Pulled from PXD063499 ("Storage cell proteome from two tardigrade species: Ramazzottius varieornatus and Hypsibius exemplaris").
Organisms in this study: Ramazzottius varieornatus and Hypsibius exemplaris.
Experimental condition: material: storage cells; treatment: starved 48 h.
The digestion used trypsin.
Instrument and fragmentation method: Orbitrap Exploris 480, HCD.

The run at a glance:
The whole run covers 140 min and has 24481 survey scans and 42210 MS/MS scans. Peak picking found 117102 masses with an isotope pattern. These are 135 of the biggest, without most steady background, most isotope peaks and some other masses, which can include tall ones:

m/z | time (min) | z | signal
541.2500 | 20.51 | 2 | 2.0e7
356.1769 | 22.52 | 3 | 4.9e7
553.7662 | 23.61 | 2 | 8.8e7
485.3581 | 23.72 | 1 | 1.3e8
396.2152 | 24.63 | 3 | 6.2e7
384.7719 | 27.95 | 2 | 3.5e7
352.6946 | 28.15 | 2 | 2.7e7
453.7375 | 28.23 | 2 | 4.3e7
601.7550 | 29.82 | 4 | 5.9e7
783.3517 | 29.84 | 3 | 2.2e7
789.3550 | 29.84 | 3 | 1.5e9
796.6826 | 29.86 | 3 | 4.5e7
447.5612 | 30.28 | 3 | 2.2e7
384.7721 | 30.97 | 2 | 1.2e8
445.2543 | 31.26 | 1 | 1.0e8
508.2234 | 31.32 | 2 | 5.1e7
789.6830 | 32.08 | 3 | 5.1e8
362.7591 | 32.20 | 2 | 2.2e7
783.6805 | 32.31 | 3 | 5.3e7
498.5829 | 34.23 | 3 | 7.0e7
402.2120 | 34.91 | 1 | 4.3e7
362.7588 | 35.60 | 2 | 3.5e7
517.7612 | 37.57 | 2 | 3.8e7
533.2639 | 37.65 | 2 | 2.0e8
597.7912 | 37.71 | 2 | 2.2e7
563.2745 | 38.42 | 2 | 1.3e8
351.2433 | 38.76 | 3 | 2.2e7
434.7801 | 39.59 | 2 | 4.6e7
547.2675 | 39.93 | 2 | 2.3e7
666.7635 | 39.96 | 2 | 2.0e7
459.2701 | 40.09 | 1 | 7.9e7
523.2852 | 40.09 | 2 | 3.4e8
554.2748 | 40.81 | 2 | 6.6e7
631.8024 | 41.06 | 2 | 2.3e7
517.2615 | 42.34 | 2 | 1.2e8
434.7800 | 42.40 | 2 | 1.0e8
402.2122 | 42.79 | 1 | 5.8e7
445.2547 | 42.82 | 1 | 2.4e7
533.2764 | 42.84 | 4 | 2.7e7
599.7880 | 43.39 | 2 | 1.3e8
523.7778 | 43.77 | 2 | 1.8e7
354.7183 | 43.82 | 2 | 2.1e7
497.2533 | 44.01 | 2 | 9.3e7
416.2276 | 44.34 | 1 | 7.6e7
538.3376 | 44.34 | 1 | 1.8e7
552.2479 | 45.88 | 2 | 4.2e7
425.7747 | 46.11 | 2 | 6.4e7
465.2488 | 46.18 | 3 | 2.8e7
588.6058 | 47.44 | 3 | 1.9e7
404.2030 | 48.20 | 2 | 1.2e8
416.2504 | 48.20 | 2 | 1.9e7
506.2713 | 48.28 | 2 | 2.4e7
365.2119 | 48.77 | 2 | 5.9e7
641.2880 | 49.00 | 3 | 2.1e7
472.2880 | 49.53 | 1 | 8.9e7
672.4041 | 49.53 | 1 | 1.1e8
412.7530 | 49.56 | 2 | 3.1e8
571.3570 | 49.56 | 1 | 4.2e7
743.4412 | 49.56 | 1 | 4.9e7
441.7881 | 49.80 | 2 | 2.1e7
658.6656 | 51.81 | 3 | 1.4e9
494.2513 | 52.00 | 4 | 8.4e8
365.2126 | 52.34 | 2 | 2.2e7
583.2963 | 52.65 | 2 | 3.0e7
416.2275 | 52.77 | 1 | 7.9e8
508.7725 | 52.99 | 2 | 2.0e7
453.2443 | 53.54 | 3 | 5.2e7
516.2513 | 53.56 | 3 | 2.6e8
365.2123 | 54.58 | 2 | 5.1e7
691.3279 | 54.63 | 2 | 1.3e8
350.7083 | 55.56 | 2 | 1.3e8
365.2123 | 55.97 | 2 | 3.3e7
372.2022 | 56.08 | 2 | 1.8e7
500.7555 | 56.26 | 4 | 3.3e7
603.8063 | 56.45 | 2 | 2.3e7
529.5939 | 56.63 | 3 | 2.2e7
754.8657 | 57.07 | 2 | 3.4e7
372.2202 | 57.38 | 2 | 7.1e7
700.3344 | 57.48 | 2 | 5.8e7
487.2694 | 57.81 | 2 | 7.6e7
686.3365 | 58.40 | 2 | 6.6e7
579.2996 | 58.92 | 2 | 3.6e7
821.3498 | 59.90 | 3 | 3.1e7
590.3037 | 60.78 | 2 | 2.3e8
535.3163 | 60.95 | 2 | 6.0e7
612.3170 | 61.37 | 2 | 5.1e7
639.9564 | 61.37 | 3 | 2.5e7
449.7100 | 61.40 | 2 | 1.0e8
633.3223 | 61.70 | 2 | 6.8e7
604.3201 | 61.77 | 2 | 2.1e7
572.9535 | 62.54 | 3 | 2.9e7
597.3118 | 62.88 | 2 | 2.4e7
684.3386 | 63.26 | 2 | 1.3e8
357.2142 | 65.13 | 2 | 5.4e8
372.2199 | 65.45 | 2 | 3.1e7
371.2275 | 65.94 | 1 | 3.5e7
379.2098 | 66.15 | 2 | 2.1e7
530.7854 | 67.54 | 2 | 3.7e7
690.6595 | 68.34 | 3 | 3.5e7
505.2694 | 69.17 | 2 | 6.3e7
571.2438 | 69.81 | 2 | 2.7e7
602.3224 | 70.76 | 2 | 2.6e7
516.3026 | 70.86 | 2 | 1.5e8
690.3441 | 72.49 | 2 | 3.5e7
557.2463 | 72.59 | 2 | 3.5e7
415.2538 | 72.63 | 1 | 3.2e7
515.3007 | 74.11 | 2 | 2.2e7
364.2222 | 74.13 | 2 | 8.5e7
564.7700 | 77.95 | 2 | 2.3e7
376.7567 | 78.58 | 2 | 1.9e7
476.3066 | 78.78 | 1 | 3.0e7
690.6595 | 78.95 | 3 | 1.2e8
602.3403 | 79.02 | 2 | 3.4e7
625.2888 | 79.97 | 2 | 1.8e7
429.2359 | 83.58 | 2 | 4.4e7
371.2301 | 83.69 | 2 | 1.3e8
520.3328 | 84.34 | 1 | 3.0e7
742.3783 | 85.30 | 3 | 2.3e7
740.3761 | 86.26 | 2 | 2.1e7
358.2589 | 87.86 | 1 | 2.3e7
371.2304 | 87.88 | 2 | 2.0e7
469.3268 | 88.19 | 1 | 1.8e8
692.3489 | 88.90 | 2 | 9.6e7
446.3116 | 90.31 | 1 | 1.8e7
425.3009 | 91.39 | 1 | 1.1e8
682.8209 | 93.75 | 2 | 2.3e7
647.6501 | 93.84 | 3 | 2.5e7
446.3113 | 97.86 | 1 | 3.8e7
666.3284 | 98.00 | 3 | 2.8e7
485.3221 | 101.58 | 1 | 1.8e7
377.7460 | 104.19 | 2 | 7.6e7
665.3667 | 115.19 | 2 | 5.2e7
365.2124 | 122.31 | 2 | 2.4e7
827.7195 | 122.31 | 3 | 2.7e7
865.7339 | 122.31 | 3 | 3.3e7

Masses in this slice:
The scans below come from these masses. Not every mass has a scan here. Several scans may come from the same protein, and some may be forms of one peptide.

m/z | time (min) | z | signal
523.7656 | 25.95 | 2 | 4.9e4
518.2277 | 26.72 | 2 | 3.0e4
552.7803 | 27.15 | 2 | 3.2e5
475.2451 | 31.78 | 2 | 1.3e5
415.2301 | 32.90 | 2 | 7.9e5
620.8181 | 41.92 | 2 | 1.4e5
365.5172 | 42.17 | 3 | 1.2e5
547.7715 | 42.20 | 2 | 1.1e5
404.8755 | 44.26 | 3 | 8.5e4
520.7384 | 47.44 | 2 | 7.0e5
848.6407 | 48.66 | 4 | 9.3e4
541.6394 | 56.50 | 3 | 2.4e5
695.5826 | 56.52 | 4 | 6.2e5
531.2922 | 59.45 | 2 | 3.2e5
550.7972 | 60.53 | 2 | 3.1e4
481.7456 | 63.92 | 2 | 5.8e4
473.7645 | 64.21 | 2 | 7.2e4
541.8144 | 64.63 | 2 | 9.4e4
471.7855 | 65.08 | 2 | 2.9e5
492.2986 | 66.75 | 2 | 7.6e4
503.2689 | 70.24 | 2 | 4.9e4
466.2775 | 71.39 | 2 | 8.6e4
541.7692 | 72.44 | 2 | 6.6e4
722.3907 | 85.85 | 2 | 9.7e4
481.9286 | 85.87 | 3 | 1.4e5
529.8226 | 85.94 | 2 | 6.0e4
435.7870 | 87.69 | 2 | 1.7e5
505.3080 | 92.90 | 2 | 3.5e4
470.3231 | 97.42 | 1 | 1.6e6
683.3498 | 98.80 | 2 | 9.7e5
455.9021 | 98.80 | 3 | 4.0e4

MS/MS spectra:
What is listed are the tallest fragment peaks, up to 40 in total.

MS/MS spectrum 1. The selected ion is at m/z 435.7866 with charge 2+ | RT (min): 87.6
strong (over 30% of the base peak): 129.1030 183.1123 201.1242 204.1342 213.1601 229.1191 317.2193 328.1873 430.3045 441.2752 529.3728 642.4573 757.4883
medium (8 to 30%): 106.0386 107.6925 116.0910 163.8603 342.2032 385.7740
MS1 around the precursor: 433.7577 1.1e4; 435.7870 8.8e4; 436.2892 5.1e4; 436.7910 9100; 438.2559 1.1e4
Top hit: IDLVILGK
Chance of being right: 99%
Source protein: Electron transfer flavoprotein subunit beta (RvY_08680-1, A0A1D1VFW0, Ramazzottius varieornatus)
Peak assignments: b2 at 229.1191, y7 at 757.4883, y2 at 204.1342, y6 at 642.4573, a2 at 201.1242, internal DLV at 328.1873, y3 at 317.2193, y4 at 430.3045, y5 at 529.3728, b4 at 441.2752, internal LV at 213.1601, y1-H2O at 129.1030, b3 at 342.2032

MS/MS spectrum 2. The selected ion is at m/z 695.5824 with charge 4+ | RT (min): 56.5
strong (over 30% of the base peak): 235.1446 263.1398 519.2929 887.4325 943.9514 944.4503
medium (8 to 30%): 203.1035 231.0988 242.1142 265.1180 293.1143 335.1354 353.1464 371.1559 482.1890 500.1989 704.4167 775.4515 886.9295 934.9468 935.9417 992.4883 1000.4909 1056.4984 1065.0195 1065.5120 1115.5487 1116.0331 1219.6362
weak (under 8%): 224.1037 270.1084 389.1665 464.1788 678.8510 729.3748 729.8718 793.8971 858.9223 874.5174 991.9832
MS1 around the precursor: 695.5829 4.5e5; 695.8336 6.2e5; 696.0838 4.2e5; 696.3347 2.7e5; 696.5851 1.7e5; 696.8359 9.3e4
Top hit: VYEGTTEINGEETHTEDVAGKPGAFK
Chance of being right: 99%
Source protein: Large ribosomal subunit protein uL18 (BV898_04010, A0A1W0X4B5)
Peak assignments: a2 at 235.1446, y18 2+ iso1 at 944.4503, y18 2+ at 943.9514, y5 at 519.2929, b2 at 263.1398, y17 2+ iso1 at 887.4325, y19 2+ at 1000.4909, y17 2+ at 886.9295, y20 2+ iso1 at 1065.5120, internal TE at 231.0988, y7 at 704.4167, internal YE at 293.1143, y8 at 775.4515, internal YE-CO at 265.1180, y19-NH3 2+ iso1 at 992.4883, internal TT at 203.1035, y18-H2O 2+ at 934.9468, y12 at 1219.6362, y20 2+ at 1065.0195, y20-NH3 2+ at 1056.4984, y21 2+ at 1115.5487, y19-NH3 2+ at 991.9832, y14 2+ iso1 at 729.8718, internal EGTT at 389.1665, y15 2+ at 793.8971, y13 2+ at 678.8510, y14 2+ at 729.3748, y9 at 874.5174

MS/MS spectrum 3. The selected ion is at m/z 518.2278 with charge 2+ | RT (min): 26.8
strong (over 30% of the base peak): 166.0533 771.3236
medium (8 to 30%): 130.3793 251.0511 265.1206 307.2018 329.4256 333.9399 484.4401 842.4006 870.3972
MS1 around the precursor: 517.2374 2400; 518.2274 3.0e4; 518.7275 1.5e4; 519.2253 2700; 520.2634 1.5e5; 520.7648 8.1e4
Top hit: HFEIEDVM[Oxidation]
Chance of being right: 50%
Source protein: Eukaryotic translation initiation factor 5B (BV898_02636, A0A1W0X7L1), if the peptide is right
Peak assignments: y1 at 166.0533, b6 at 771.3236, a7 at 842.4006, b7 at 870.3972, y2 at 265.1206

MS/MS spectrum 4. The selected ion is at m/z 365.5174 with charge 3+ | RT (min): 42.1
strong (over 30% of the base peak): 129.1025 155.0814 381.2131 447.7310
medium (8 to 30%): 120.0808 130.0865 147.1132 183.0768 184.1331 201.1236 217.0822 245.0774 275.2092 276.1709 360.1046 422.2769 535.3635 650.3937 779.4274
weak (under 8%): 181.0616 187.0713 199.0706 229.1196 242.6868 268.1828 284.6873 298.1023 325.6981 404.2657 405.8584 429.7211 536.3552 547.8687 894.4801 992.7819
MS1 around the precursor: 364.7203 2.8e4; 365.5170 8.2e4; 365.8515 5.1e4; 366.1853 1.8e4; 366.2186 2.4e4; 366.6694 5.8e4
Top hit: EADEDLFKK
Chance of being right: 99%
Source protein: Large ribosomal subunit protein uL18 (BV898_04010, A0A1W0X4B5)
Peak assignments: y1-H2O at 129.1025, y6-H2O 2+ at 381.2131, y7 2+ at 447.7310, internal DE-CO at 217.0822, b2-H2O at 183.0768, y5 at 650.3937, y1 at 147.1132, internal FK at 276.1709, Imm-F at 120.0808, y3 at 422.2769, internal DE at 245.0774, y1-NH3 at 130.0865, internal DED at 360.1046, y2 at 275.2092, y4 at 535.3635, y6 at 779.4274, internal DL-CO at 201.1236, y5 2+ at 325.6981, y3-H2O at 404.2657, internal AD at 187.0713, internal DL at 229.1196, b3-H2O at 298.1023, y4 2+ at 268.1828

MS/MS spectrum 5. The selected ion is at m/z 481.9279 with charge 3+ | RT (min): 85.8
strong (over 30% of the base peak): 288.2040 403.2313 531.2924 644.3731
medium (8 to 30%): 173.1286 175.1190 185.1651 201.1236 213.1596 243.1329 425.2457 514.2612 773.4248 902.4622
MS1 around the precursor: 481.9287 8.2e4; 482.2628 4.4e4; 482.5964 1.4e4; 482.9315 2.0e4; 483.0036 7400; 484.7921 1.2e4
Top hit: VLETVEEIQDLR
Chance of being right: 99%
Source protein: Spectrin alpha chain (BV898_12492, A0A1W0WDJ5)
Peak assignments: y2 at 288.2040, y4 at 531.2924, y5 at 644.3731, y3 at 403.2313, a2 at 185.1651, y1 at 175.1190, b2 at 213.1596, internal TV-CO at 173.1286, y6 at 773.4248, b4-H2O at 425.2457, y7 at 902.4622, y4-NH3 at 514.2612, internal LE at 243.1329, internal TV at 201.1236

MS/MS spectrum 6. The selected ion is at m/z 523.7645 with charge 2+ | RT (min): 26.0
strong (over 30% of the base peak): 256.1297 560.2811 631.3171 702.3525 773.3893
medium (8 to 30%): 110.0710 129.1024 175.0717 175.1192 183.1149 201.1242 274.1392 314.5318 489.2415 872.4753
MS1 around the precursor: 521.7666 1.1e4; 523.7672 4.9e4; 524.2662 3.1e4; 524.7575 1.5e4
Top hit: SSVAAAANAER
Chance of being right: 99%
Source protein: Eukaryotic translation initiation factor 4 gamma 3 (BV898_07212, A0A1W0WUA0)
Peak assignments: y8 at 773.3893, y7 at 702.3525, y6 at 631.3171, b3-H2O at 256.1297, y5 at 560.2811, b3 at 274.1392, y1 at 175.1192, b2 at 175.0717, y4 at 489.2415

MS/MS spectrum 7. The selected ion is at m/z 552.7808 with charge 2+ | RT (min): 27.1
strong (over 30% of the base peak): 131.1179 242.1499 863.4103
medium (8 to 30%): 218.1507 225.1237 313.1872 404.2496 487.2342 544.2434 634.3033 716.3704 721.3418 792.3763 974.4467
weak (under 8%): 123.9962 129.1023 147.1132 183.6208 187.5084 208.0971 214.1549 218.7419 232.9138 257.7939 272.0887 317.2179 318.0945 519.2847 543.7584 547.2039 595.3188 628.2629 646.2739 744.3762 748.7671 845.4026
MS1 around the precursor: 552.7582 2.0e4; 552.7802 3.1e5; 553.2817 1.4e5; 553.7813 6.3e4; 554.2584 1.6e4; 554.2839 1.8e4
Top hit: LQAASDDSVAK
Chance of being right: 99%
Source protein: Spectrin alpha chain (BV898_12492, A0A1W0WDJ5)
Peak assignments: y9 at 863.4103, b2 at 242.1499, y8 at 792.3763, b2-NH3 at 225.1237, y7 at 721.3418, y10-H2O 2+ at 487.2342, y10-NH3 at 974.4467, b3 at 313.1872, y2 at 218.1507, y6 at 634.3033, y4 at 404.2496, y1-H2O at 129.1023, y5 at 519.2847, y1 at 147.1132, a2 at 214.1549, y9-H2O at 845.4026, y3 at 317.2179, internal SDD at 318.0945

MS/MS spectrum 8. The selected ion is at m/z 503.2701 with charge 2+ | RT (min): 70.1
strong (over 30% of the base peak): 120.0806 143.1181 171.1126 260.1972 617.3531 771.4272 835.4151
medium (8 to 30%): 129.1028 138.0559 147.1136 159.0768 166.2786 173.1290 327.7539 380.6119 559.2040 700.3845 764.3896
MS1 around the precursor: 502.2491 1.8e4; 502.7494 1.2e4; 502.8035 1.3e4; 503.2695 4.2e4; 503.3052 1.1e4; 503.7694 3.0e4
Top hit: GLAM[Oxidation]LEDLK
Chance of being right: 85%
Source protein: Eukaryotic translation initiation factor 5B (BV898_02636, A0A1W0X7L1)
Peak assignments: a2 at 143.1181, y5 at 617.3531, y7 at 835.4151, y7-CH4SO at 771.4272, b2 at 171.1126, y2 at 260.1972, y6 at 764.3896, y1 at 147.1136, y6-CH4SO at 700.3845, y1-H2O at 129.1028

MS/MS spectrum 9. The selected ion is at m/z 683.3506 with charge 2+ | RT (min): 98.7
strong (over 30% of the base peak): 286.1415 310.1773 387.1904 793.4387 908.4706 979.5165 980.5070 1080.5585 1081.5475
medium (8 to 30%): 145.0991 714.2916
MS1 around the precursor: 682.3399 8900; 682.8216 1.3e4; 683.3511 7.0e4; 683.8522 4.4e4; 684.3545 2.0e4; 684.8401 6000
Top hit: DGITADGLEALYK
Chance of being right: 90%
Source protein: Large ribosomal subunit protein uL18 (BV898_04010, A0A1W0X4B5)
Peak assignments: y10 at 1080.5585, y8 at 908.4706, y7 at 793.4387, b3 at 286.1415, y9 at 979.5165, y2 at 310.1773, b4 at 387.1904

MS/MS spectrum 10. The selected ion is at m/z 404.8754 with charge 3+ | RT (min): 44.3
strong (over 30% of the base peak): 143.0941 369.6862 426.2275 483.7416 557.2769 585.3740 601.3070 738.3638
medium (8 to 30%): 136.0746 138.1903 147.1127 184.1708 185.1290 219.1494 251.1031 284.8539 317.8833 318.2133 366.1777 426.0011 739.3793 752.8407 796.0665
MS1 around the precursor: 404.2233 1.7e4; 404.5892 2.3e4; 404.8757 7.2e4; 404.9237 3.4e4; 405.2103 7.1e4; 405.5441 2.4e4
Top hit: VFDLHGNTGPR
Chance of being right: 98%
Source protein: Eukaryotic translation initiation factor 4 gamma 3 (BV898_07212, A0A1W0WUA0)
Peak assignments: y6 at 601.3070, y7 2+ at 369.6862, y10 2+ at 557.2769, y9 2+ at 483.7416, y8 2+ at 426.2275, y7 at 738.3638, a2 at 219.1494, internal DLH at 366.1777

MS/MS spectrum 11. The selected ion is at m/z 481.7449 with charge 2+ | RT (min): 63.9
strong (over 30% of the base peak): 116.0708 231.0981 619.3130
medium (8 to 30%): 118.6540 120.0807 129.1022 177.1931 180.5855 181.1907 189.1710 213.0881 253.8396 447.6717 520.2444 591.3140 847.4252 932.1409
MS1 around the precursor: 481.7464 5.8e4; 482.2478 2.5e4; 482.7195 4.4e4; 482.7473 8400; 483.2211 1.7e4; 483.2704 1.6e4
Top hit: KFDEVIDP
Chance of being right: 99%
Source protein: Cytochrome b-c1 complex subunit 10 (BV898_14479, A0A9X6N9I8)
Peak assignments: y1 at 116.0708, y2 at 231.0981, b5 at 619.3130, y2-H2O at 213.0881, b7 at 847.4252, a5 at 591.3140, Imm-F at 120.0807, b4 at 520.2444

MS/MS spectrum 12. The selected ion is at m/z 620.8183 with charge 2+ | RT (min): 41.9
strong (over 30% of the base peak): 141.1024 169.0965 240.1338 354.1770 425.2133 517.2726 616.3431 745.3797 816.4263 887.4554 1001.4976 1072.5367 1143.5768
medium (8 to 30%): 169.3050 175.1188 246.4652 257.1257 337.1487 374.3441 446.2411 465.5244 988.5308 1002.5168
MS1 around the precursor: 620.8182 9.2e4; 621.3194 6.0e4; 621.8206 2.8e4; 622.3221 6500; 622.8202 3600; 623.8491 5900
Top hit: PAANAAEVAAAER
Chance of being right: 99%
Source protein: Eukaryotic translation initiation factor 4 gamma 3 (BV898_07212, A0A1W0WUA0)
Peak assignments: y8 at 816.4263, a2 at 141.1024, y11 at 1072.5367, b2 at 169.0965, y9 at 887.4554, y10 at 1001.4976, y7 at 745.3797, y12 at 1143.5768, y6 at 616.3431, b5 at 425.2133, y5 at 517.2726, b3 at 240.1338, b4 at 354.1770, y1 at 175.1188, b4-NH3 at 337.1487, y4 at 446.2411, internal AAN at 257.1257

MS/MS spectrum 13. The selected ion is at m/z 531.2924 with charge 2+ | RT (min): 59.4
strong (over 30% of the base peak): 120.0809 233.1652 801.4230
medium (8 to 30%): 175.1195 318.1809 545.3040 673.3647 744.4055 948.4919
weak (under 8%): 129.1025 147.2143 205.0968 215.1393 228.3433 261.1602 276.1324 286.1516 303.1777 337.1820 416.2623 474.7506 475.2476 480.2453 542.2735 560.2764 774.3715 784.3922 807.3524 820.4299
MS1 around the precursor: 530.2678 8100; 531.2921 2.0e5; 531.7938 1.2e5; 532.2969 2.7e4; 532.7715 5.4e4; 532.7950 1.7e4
Top hit: LFGAQEIQR
Chance of being right: 99%
Source protein: Spectrin alpha chain (BV898_12492, A0A1W0WDJ5)
Peak assignments: y7 at 801.4230, a2 at 233.1652, Imm-F at 120.0809, y8 at 948.4919, y5 at 673.3647, y4 at 545.3040, b3 at 318.1809, y6 at 744.4055, y1 at 175.1195, b2 at 261.1602, internal FG at 205.0968, y3 at 416.2623, y2 at 303.1777, y8 2+ iso1 at 475.2476, y7-NH3 at 784.3922, y8 2+ at 474.7506, internal FGA at 276.1324, y5 2+ at 337.1820, y2-NH3 at 286.1516

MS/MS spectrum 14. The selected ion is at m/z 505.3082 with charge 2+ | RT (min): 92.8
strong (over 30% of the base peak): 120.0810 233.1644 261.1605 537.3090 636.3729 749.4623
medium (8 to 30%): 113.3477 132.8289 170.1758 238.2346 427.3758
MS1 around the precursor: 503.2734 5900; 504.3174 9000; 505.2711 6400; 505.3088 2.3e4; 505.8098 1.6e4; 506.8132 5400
Top hit: LFLVYNLK
Chance of being right: 75%
Source protein: Ionotropic glutamate receptor C-terminal domain-containing protein (BV898_15523, A0A9X6RKT2), if the peptide is right
Peak assignments: Imm-F at 120.0810, a2 at 233.1644, b5 at 636.3729, y6 at 749.4623, b2 at 261.1605, y4 at 537.3090

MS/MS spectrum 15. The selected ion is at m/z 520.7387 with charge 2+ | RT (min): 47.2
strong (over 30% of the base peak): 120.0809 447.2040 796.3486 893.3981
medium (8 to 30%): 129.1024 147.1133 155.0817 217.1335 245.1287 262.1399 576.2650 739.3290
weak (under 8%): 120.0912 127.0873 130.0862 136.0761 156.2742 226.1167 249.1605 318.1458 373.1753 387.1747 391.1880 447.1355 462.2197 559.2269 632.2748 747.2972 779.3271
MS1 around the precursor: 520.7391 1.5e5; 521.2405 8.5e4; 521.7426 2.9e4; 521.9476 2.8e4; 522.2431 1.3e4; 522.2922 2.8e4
Top hit: FPGYNAEDK
Chance of being right: 99%
Source protein: Large ribosomal subunit protein uL18 (BV898_04010, A0A1W0X4B5)
Peak assignments: y8 2+ at 447.2040, y7 at 796.3486, Imm-F at 120.0809, y8 at 893.3981, a2 at 217.1335, y2 at 262.1399, y6 at 739.3290, internal PG at 155.0817, y5 at 576.2650, y1 at 147.1133, y1-H2O at 129.1024, b2 at 245.1287, y4 at 462.2197, y1-NH3 at 130.0862, Imm-Y at 136.0761, b6-H2O at 632.2748, b7 at 779.3271, y3 at 391.1880, internal PGY at 318.1458, internal PG-CO at 127.0873, y3-H2O at 373.1753

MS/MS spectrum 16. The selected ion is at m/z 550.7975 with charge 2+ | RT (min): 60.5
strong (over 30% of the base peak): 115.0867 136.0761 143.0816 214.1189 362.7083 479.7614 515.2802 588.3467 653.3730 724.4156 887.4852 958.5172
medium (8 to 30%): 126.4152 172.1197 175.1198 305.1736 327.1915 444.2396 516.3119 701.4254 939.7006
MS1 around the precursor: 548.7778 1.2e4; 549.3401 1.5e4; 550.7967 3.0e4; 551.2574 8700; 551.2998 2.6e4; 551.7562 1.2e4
Top hit: AAAYAHELVR
Chance of being right: 99%
Source protein: Large ribosomal subunit protein uL18 (BV898_04010, A0A1W0X4B5)
Peak assignments: y6 at 724.4156, b2 at 143.0816, y5 at 653.3730, b3 at 214.1189, y7 at 887.4852, Imm-Y at 136.0761, y8 at 958.5172, y9 2+ at 515.2802, y6 2+ at 362.7083, a2 at 115.0867, y8 2+ at 479.7614, y4 at 516.3119, y5 2+ at 327.1915, y1 at 175.1198, y7 2+ at 444.2396

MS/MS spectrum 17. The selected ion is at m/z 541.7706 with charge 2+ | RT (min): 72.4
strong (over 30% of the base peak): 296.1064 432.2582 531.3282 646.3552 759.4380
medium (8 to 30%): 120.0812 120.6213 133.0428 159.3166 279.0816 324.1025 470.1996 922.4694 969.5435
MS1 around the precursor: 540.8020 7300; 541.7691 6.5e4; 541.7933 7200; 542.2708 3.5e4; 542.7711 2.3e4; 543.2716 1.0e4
Top hit: C[Carbamidomethyl]YLDVGLSR
Chance of being right: 90%
Source protein: Large ribosomal subunit protein uL18 (BV898_04010, A0A1W0X4B5)
Peak assignments: a2 at 296.1064, y7 at 759.4380, y6 at 646.3552, y5 at 531.3282, y4 at 432.2582, b2 at 324.1025, a1 at 133.0428

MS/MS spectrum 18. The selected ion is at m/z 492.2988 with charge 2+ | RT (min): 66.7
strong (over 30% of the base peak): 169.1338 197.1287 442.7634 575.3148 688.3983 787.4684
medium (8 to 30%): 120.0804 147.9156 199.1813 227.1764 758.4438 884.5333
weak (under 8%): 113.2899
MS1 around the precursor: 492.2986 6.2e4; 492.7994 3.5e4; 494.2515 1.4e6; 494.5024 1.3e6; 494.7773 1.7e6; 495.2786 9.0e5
Top hit: VPVITLGER
Chance of being right: 95%
Source protein: Ribokinase (BV898_10853, A0A1W0WIE6)
Peak assignments: y6 at 688.3983, y8 2+ at 442.7634, a2 at 169.1338, b2 at 197.1287, y7 at 787.4684, y5 at 575.3148

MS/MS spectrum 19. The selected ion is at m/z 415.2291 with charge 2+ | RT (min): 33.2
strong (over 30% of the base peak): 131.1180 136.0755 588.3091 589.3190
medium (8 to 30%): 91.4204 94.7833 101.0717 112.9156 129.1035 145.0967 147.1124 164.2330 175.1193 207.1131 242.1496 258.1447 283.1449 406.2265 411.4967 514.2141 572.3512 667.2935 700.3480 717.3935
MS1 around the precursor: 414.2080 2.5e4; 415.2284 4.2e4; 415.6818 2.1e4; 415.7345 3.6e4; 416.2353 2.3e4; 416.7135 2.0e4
Top hit: no reliable match

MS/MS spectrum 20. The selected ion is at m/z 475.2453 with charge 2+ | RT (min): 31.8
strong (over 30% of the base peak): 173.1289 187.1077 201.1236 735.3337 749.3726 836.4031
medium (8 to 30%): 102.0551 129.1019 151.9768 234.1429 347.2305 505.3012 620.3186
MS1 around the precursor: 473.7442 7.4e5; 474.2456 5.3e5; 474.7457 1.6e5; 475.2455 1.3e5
Top hit: LSEDGTLSK
Chance of being right: 99%
Source protein: Ionotropic glutamate receptor C-terminal domain-containing protein (BV898_15523, A0A9X6RKT2)
Peak assignments: y8 at 836.4031, a2 at 173.1289, y7 at 749.3726, b2 at 201.1236, y6 at 620.3186, y3 at 347.2305, y5 at 505.3012, y2 at 234.1429, y1-H2O at 129.1019, Imm-E at 102.0551

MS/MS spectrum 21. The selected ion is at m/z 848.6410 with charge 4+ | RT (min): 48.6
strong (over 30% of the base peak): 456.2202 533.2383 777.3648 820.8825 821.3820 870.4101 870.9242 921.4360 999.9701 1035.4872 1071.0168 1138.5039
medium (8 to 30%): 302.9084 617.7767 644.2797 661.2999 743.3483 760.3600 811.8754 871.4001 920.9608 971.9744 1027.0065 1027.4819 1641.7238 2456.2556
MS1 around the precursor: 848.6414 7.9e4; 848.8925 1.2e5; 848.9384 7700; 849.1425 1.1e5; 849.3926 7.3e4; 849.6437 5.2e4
Top hit: M[Oxidation]ATNVQVQM[Oxidation]DTAAGTTVSGGTTVSEHTEVHDGK
Chance of being right: 90%
Source protein: Cytosolic-abundant heat soluble protein 86272 (CAHS 86272, P0CU46)
Peak assignments: y16 2+ iso1 at 821.3820, y16 2+ at 820.8825, y10 at 1138.5039, y21 2+ at 1035.4872, y20 2+ at 999.9701, b5 at 533.2383, y15 2+ at 777.3648, y17 2+ at 870.4101, y22 2+ at 1071.0168, y4 at 456.2202, y16-H2O 2+ at 811.8754, b6-NH3 at 644.2797, b7 at 760.3600, b6 at 661.2999, b7-NH3 at 743.3483, b8-NH3 at 871.4001

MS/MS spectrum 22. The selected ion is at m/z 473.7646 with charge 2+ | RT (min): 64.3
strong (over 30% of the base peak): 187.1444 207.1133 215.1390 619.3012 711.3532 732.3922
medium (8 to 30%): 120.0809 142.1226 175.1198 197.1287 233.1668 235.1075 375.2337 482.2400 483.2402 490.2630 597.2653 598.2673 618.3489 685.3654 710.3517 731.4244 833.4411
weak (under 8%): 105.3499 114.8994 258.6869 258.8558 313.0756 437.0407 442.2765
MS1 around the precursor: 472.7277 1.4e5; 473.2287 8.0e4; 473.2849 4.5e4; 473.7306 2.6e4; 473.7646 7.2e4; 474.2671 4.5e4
Top hit: LTIEDVTR
Chance of being right: 98%
Source protein: Ribokinase (BV898_10853, A0A1W0WIE6)
Peak assignments: a2 at 187.1444, y6 at 732.3922, y5 at 619.3012, b2 at 215.1390, y7 at 833.4411, y4 at 490.2630, y1 at 175.1198, b2-H2O at 197.1287, y3 at 375.2337

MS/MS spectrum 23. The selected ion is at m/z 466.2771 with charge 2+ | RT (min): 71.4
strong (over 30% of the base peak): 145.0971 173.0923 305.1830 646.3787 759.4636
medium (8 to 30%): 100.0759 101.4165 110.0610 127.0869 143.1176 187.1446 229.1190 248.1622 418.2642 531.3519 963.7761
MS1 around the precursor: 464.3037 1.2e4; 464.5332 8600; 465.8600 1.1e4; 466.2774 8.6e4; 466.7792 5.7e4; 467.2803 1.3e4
Top hit: ATLDLLGTK
Chance of being right: 99%
Source protein: Maltose O-acetyltransferase (BV898_06306, A0A1W0WX46)
Peak assignments: y6 at 646.3787, y7 at 759.4636, a2 at 145.0971, y3 at 305.1830, b2 at 173.0923, y5 at 531.3519, y2 at 248.1622, internal LD at 229.1190, y4 at 418.2642

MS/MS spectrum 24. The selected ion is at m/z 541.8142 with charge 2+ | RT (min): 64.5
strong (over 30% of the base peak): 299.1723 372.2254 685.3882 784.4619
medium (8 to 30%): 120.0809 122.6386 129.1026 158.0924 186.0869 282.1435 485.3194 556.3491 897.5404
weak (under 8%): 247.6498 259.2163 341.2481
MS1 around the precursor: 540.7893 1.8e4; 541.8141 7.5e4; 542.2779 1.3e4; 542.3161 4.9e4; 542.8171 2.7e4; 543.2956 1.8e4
Top hit: NALVEAIPGAK
Chance of being right: 99%
Source protein: Di-N-acetylchitobiase (BV898_18096, A0A9X6RN49)
Peak assignments: y4 at 372.2254, y8 at 784.4619, y7 at 685.3882, b3 at 299.1723, a2 at 158.0924, b2 at 186.0869, y9 at 897.5404, y6 at 556.3491, y1-H2O at 129.1026, b3-NH3 at 282.1435

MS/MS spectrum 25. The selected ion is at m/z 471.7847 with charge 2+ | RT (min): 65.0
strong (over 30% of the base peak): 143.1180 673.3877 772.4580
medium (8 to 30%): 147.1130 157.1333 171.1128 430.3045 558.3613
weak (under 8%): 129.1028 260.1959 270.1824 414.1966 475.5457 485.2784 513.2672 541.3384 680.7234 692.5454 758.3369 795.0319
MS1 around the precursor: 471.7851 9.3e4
Top hit: GIVDQGLIK
Chance of being right: 99%
Source protein: Ionotropic glutamate receptor C-terminal domain-containing protein (BV898_15523, A0A9X6RKT2)
Peak assignments: a2 at 143.1180, y7 at 772.4580, y6 at 673.3877, b2 at 171.1128, y5 at 558.3613, y4 at 430.3045, y1 at 147.1130, y1-H2O at 129.1028, b5 at 513.2672, y2 at 260.1959, y5-NH3 at 541.3384, internal DQGL at 414.1966, b3 at 270.1824

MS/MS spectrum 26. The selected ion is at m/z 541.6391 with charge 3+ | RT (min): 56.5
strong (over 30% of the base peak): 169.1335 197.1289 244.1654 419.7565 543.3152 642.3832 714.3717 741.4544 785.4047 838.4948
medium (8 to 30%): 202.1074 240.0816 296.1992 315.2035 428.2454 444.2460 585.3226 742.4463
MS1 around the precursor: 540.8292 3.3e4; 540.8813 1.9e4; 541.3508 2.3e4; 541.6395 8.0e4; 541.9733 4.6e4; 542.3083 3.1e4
Top hit: KVEEVEAPVVVEAPK
Chance of being right: 99%
Source protein: Eukaryotic translation initiation factor 5B (BV898_02636, A0A1W0X7L1)
Peak assignments: b7 at 785.4047, y6 at 642.3832, y2 at 244.1654, b6 at 714.3717, internal PV-CO at 169.1335, y8 2+ at 419.7565, y5 at 543.3152, internal PV at 197.1289, y7 at 741.4544, y4 at 444.2460, b5 at 585.3226, y3 at 315.2035, internal PVV at 296.1992

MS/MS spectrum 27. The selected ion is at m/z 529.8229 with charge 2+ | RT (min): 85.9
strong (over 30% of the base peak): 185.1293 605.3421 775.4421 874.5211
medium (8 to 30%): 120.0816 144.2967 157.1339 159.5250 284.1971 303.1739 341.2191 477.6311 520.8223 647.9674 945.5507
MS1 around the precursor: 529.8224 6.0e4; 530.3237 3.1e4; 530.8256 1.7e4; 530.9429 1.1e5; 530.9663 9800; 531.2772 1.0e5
Top hit: LAVGLPLYGR
Chance of being right: 99%
Source protein: Acidic mammalian chitinase (BV898_17048, A0A9X6NMY8)
Peak assignments: y5 at 605.3421, y7 at 775.4421, b2 at 185.1293, y8 at 874.5211, b3 at 284.1971, a2 at 157.1339, b4 at 341.2191, y9 at 945.5507, y5 2+ at 303.1739, prec-H2O 2+ at 520.8223

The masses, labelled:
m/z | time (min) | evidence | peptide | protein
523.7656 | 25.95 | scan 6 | SSVAAAANAER | Eukaryotic translation initiation factor 4 gamma 3 (A0A1W0WUA0)
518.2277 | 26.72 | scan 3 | HFEIEDVM[Oxidation] (uncertain) | Eukaryotic translation initiation factor 5B (A0A1W0X7L1), if the peptide is right
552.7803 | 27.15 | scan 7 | LQAASDDSVAK | Spectrin alpha chain (A0A1W0WDJ5)
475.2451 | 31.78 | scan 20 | LSEDGTLSK | Ionotropic glutamate receptor C-terminal domain-containing protein (A0A9X6RKT2)
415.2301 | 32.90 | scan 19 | unassigned | -
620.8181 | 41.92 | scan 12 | PAANAAEVAAAER | Eukaryotic translation initiation factor 4 gamma 3 (A0A1W0WUA0)
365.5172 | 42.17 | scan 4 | EADEDLFKK | Large ribosomal subunit protein uL18 (A0A1W0X4B5)
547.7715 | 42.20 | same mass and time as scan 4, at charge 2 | EADEDLFKK | Large ribosomal subunit protein uL18 (A0A1W0X4B5)
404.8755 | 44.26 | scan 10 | VFDLHGNTGPR | Eukaryotic translation initiation factor 4 gamma 3 (A0A1W0WUA0)
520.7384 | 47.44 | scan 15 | FPGYNAEDK | Large ribosomal subunit protein uL18 (A0A1W0X4B5)
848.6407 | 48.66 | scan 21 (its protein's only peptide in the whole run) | M[Oxidation]ATNVQVQM[Oxidation]DTAAGTTVSGGTTVSEHTEVHDGK | CAHS 86272 (rests on one peptide)
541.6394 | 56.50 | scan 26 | KVEEVEAPVVVEAPK | Eukaryotic translation initiation factor 5B (A0A1W0X7L1)
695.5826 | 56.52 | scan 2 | VYEGTTEINGEETHTEDVAGKPGAFK | Large ribosomal subunit protein uL18 (A0A1W0X4B5)
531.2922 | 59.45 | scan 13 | LFGAQEIQR | Spectrin alpha chain (A0A1W0WDJ5)
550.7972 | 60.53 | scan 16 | AAAYAHELVR | Large ribosomal subunit protein uL18 (A0A1W0X4B5)
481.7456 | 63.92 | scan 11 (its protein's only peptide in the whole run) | KFDEVIDP | Cytochrome b-c1 complex subunit 10 (A0A9X6N9I8) (rests on one peptide)
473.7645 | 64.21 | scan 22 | LTIEDVTR | Ribokinase (A0A1W0WIE6)
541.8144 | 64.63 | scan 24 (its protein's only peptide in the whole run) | NALVEAIPGAK | Di-N-acetylchitobiase (A0A9X6RN49) (rests on one peptide)
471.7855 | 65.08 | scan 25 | GIVDQGLIK | Ionotropic glutamate receptor C-terminal domain-containing protein (A0A9X6RKT2)
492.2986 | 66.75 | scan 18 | VPVITLGER | Ribokinase (A0A1W0WIE6)
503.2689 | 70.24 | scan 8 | GLAM[Oxidation]LEDLK | Eukaryotic translation initiation factor 5B (A0A1W0X7L1)
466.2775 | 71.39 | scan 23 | ATLDLLGTK | Maltose O-acetyltransferase (A0A1W0WX46)
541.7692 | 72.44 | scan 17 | C[Carbamidomethyl]YLDVGLSR | Large ribosomal subunit protein uL18 (A0A1W0X4B5)
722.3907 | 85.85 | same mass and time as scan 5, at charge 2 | VLETVEEIQDLR | Spectrin alpha chain (A0A1W0WDJ5)
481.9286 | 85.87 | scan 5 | VLETVEEIQDLR | Spectrin alpha chain (A0A1W0WDJ5)
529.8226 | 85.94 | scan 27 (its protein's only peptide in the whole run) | LAVGLPLYGR | Acidic mammalian chitinase (A0A9X6NMY8) (rests on one peptide)
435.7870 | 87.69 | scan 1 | IDLVILGK | Electron transfer flavoprotein subunit beta (A0A1D1VFW0)
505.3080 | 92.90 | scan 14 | LFLVYNLK (uncertain) | Ionotropic glutamate receptor C-terminal domain-containing protein (A0A9X6RKT2), if the peptide is right
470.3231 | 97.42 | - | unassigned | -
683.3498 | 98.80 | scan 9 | DGITADGLEALYK | Large ribosomal subunit protein uL18 (A0A1W0X4B5)
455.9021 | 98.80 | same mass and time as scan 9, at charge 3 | DGITADGLEALYK | Large ribosomal subunit protein uL18 (A0A1W0X4B5)

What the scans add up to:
- Scans 2, 4, 9, 15, 16 and 17: 6 peptides of Large ribosomal subunit protein uL18 (BV898_04010, A0A1W0X4B5). These scans cover residues 76-85, 118-152, 180-188, 213-221 and 229-241 of its 297 residues.
- Scans 5, 7 and 13: 3 peptides of Spectrin alpha chain (BV898_12492, A0A1W0WDJ5). These scans cover residues 22-33, 78-88 and 266-274 of its 277 residues.
- Scans 6, 10 and 12: 3 peptides of Eukaryotic translation initiation factor 4 gamma 3 (BV898_07212, A0A1W0WUA0). These scans cover residues 355-365, 420-430 and 588-600 of its 1396 residues.
- Scans 8 and 26: 2 peptides of Eukaryotic translation initiation factor 5B (BV898_02636, A0A1W0X7L1). These scans cover residues 190-204 and 416-424 of its 1132 residues. Scan 3 may belong here too.
- Scans 18 and 22: 2 peptides of Ribokinase (BV898_10853, A0A1W0WIE6). These scans cover residues 117-124 and 217-225 of its 309 residues.
- Scans 20 and 25: 2 peptides of Ionotropic glutamate receptor C-terminal domain-containing protein (BV898_15523, A0A9X6RKT2). These scans cover residues 18-26 and 281-289 of its 305 residues. Scan 14 may belong here too.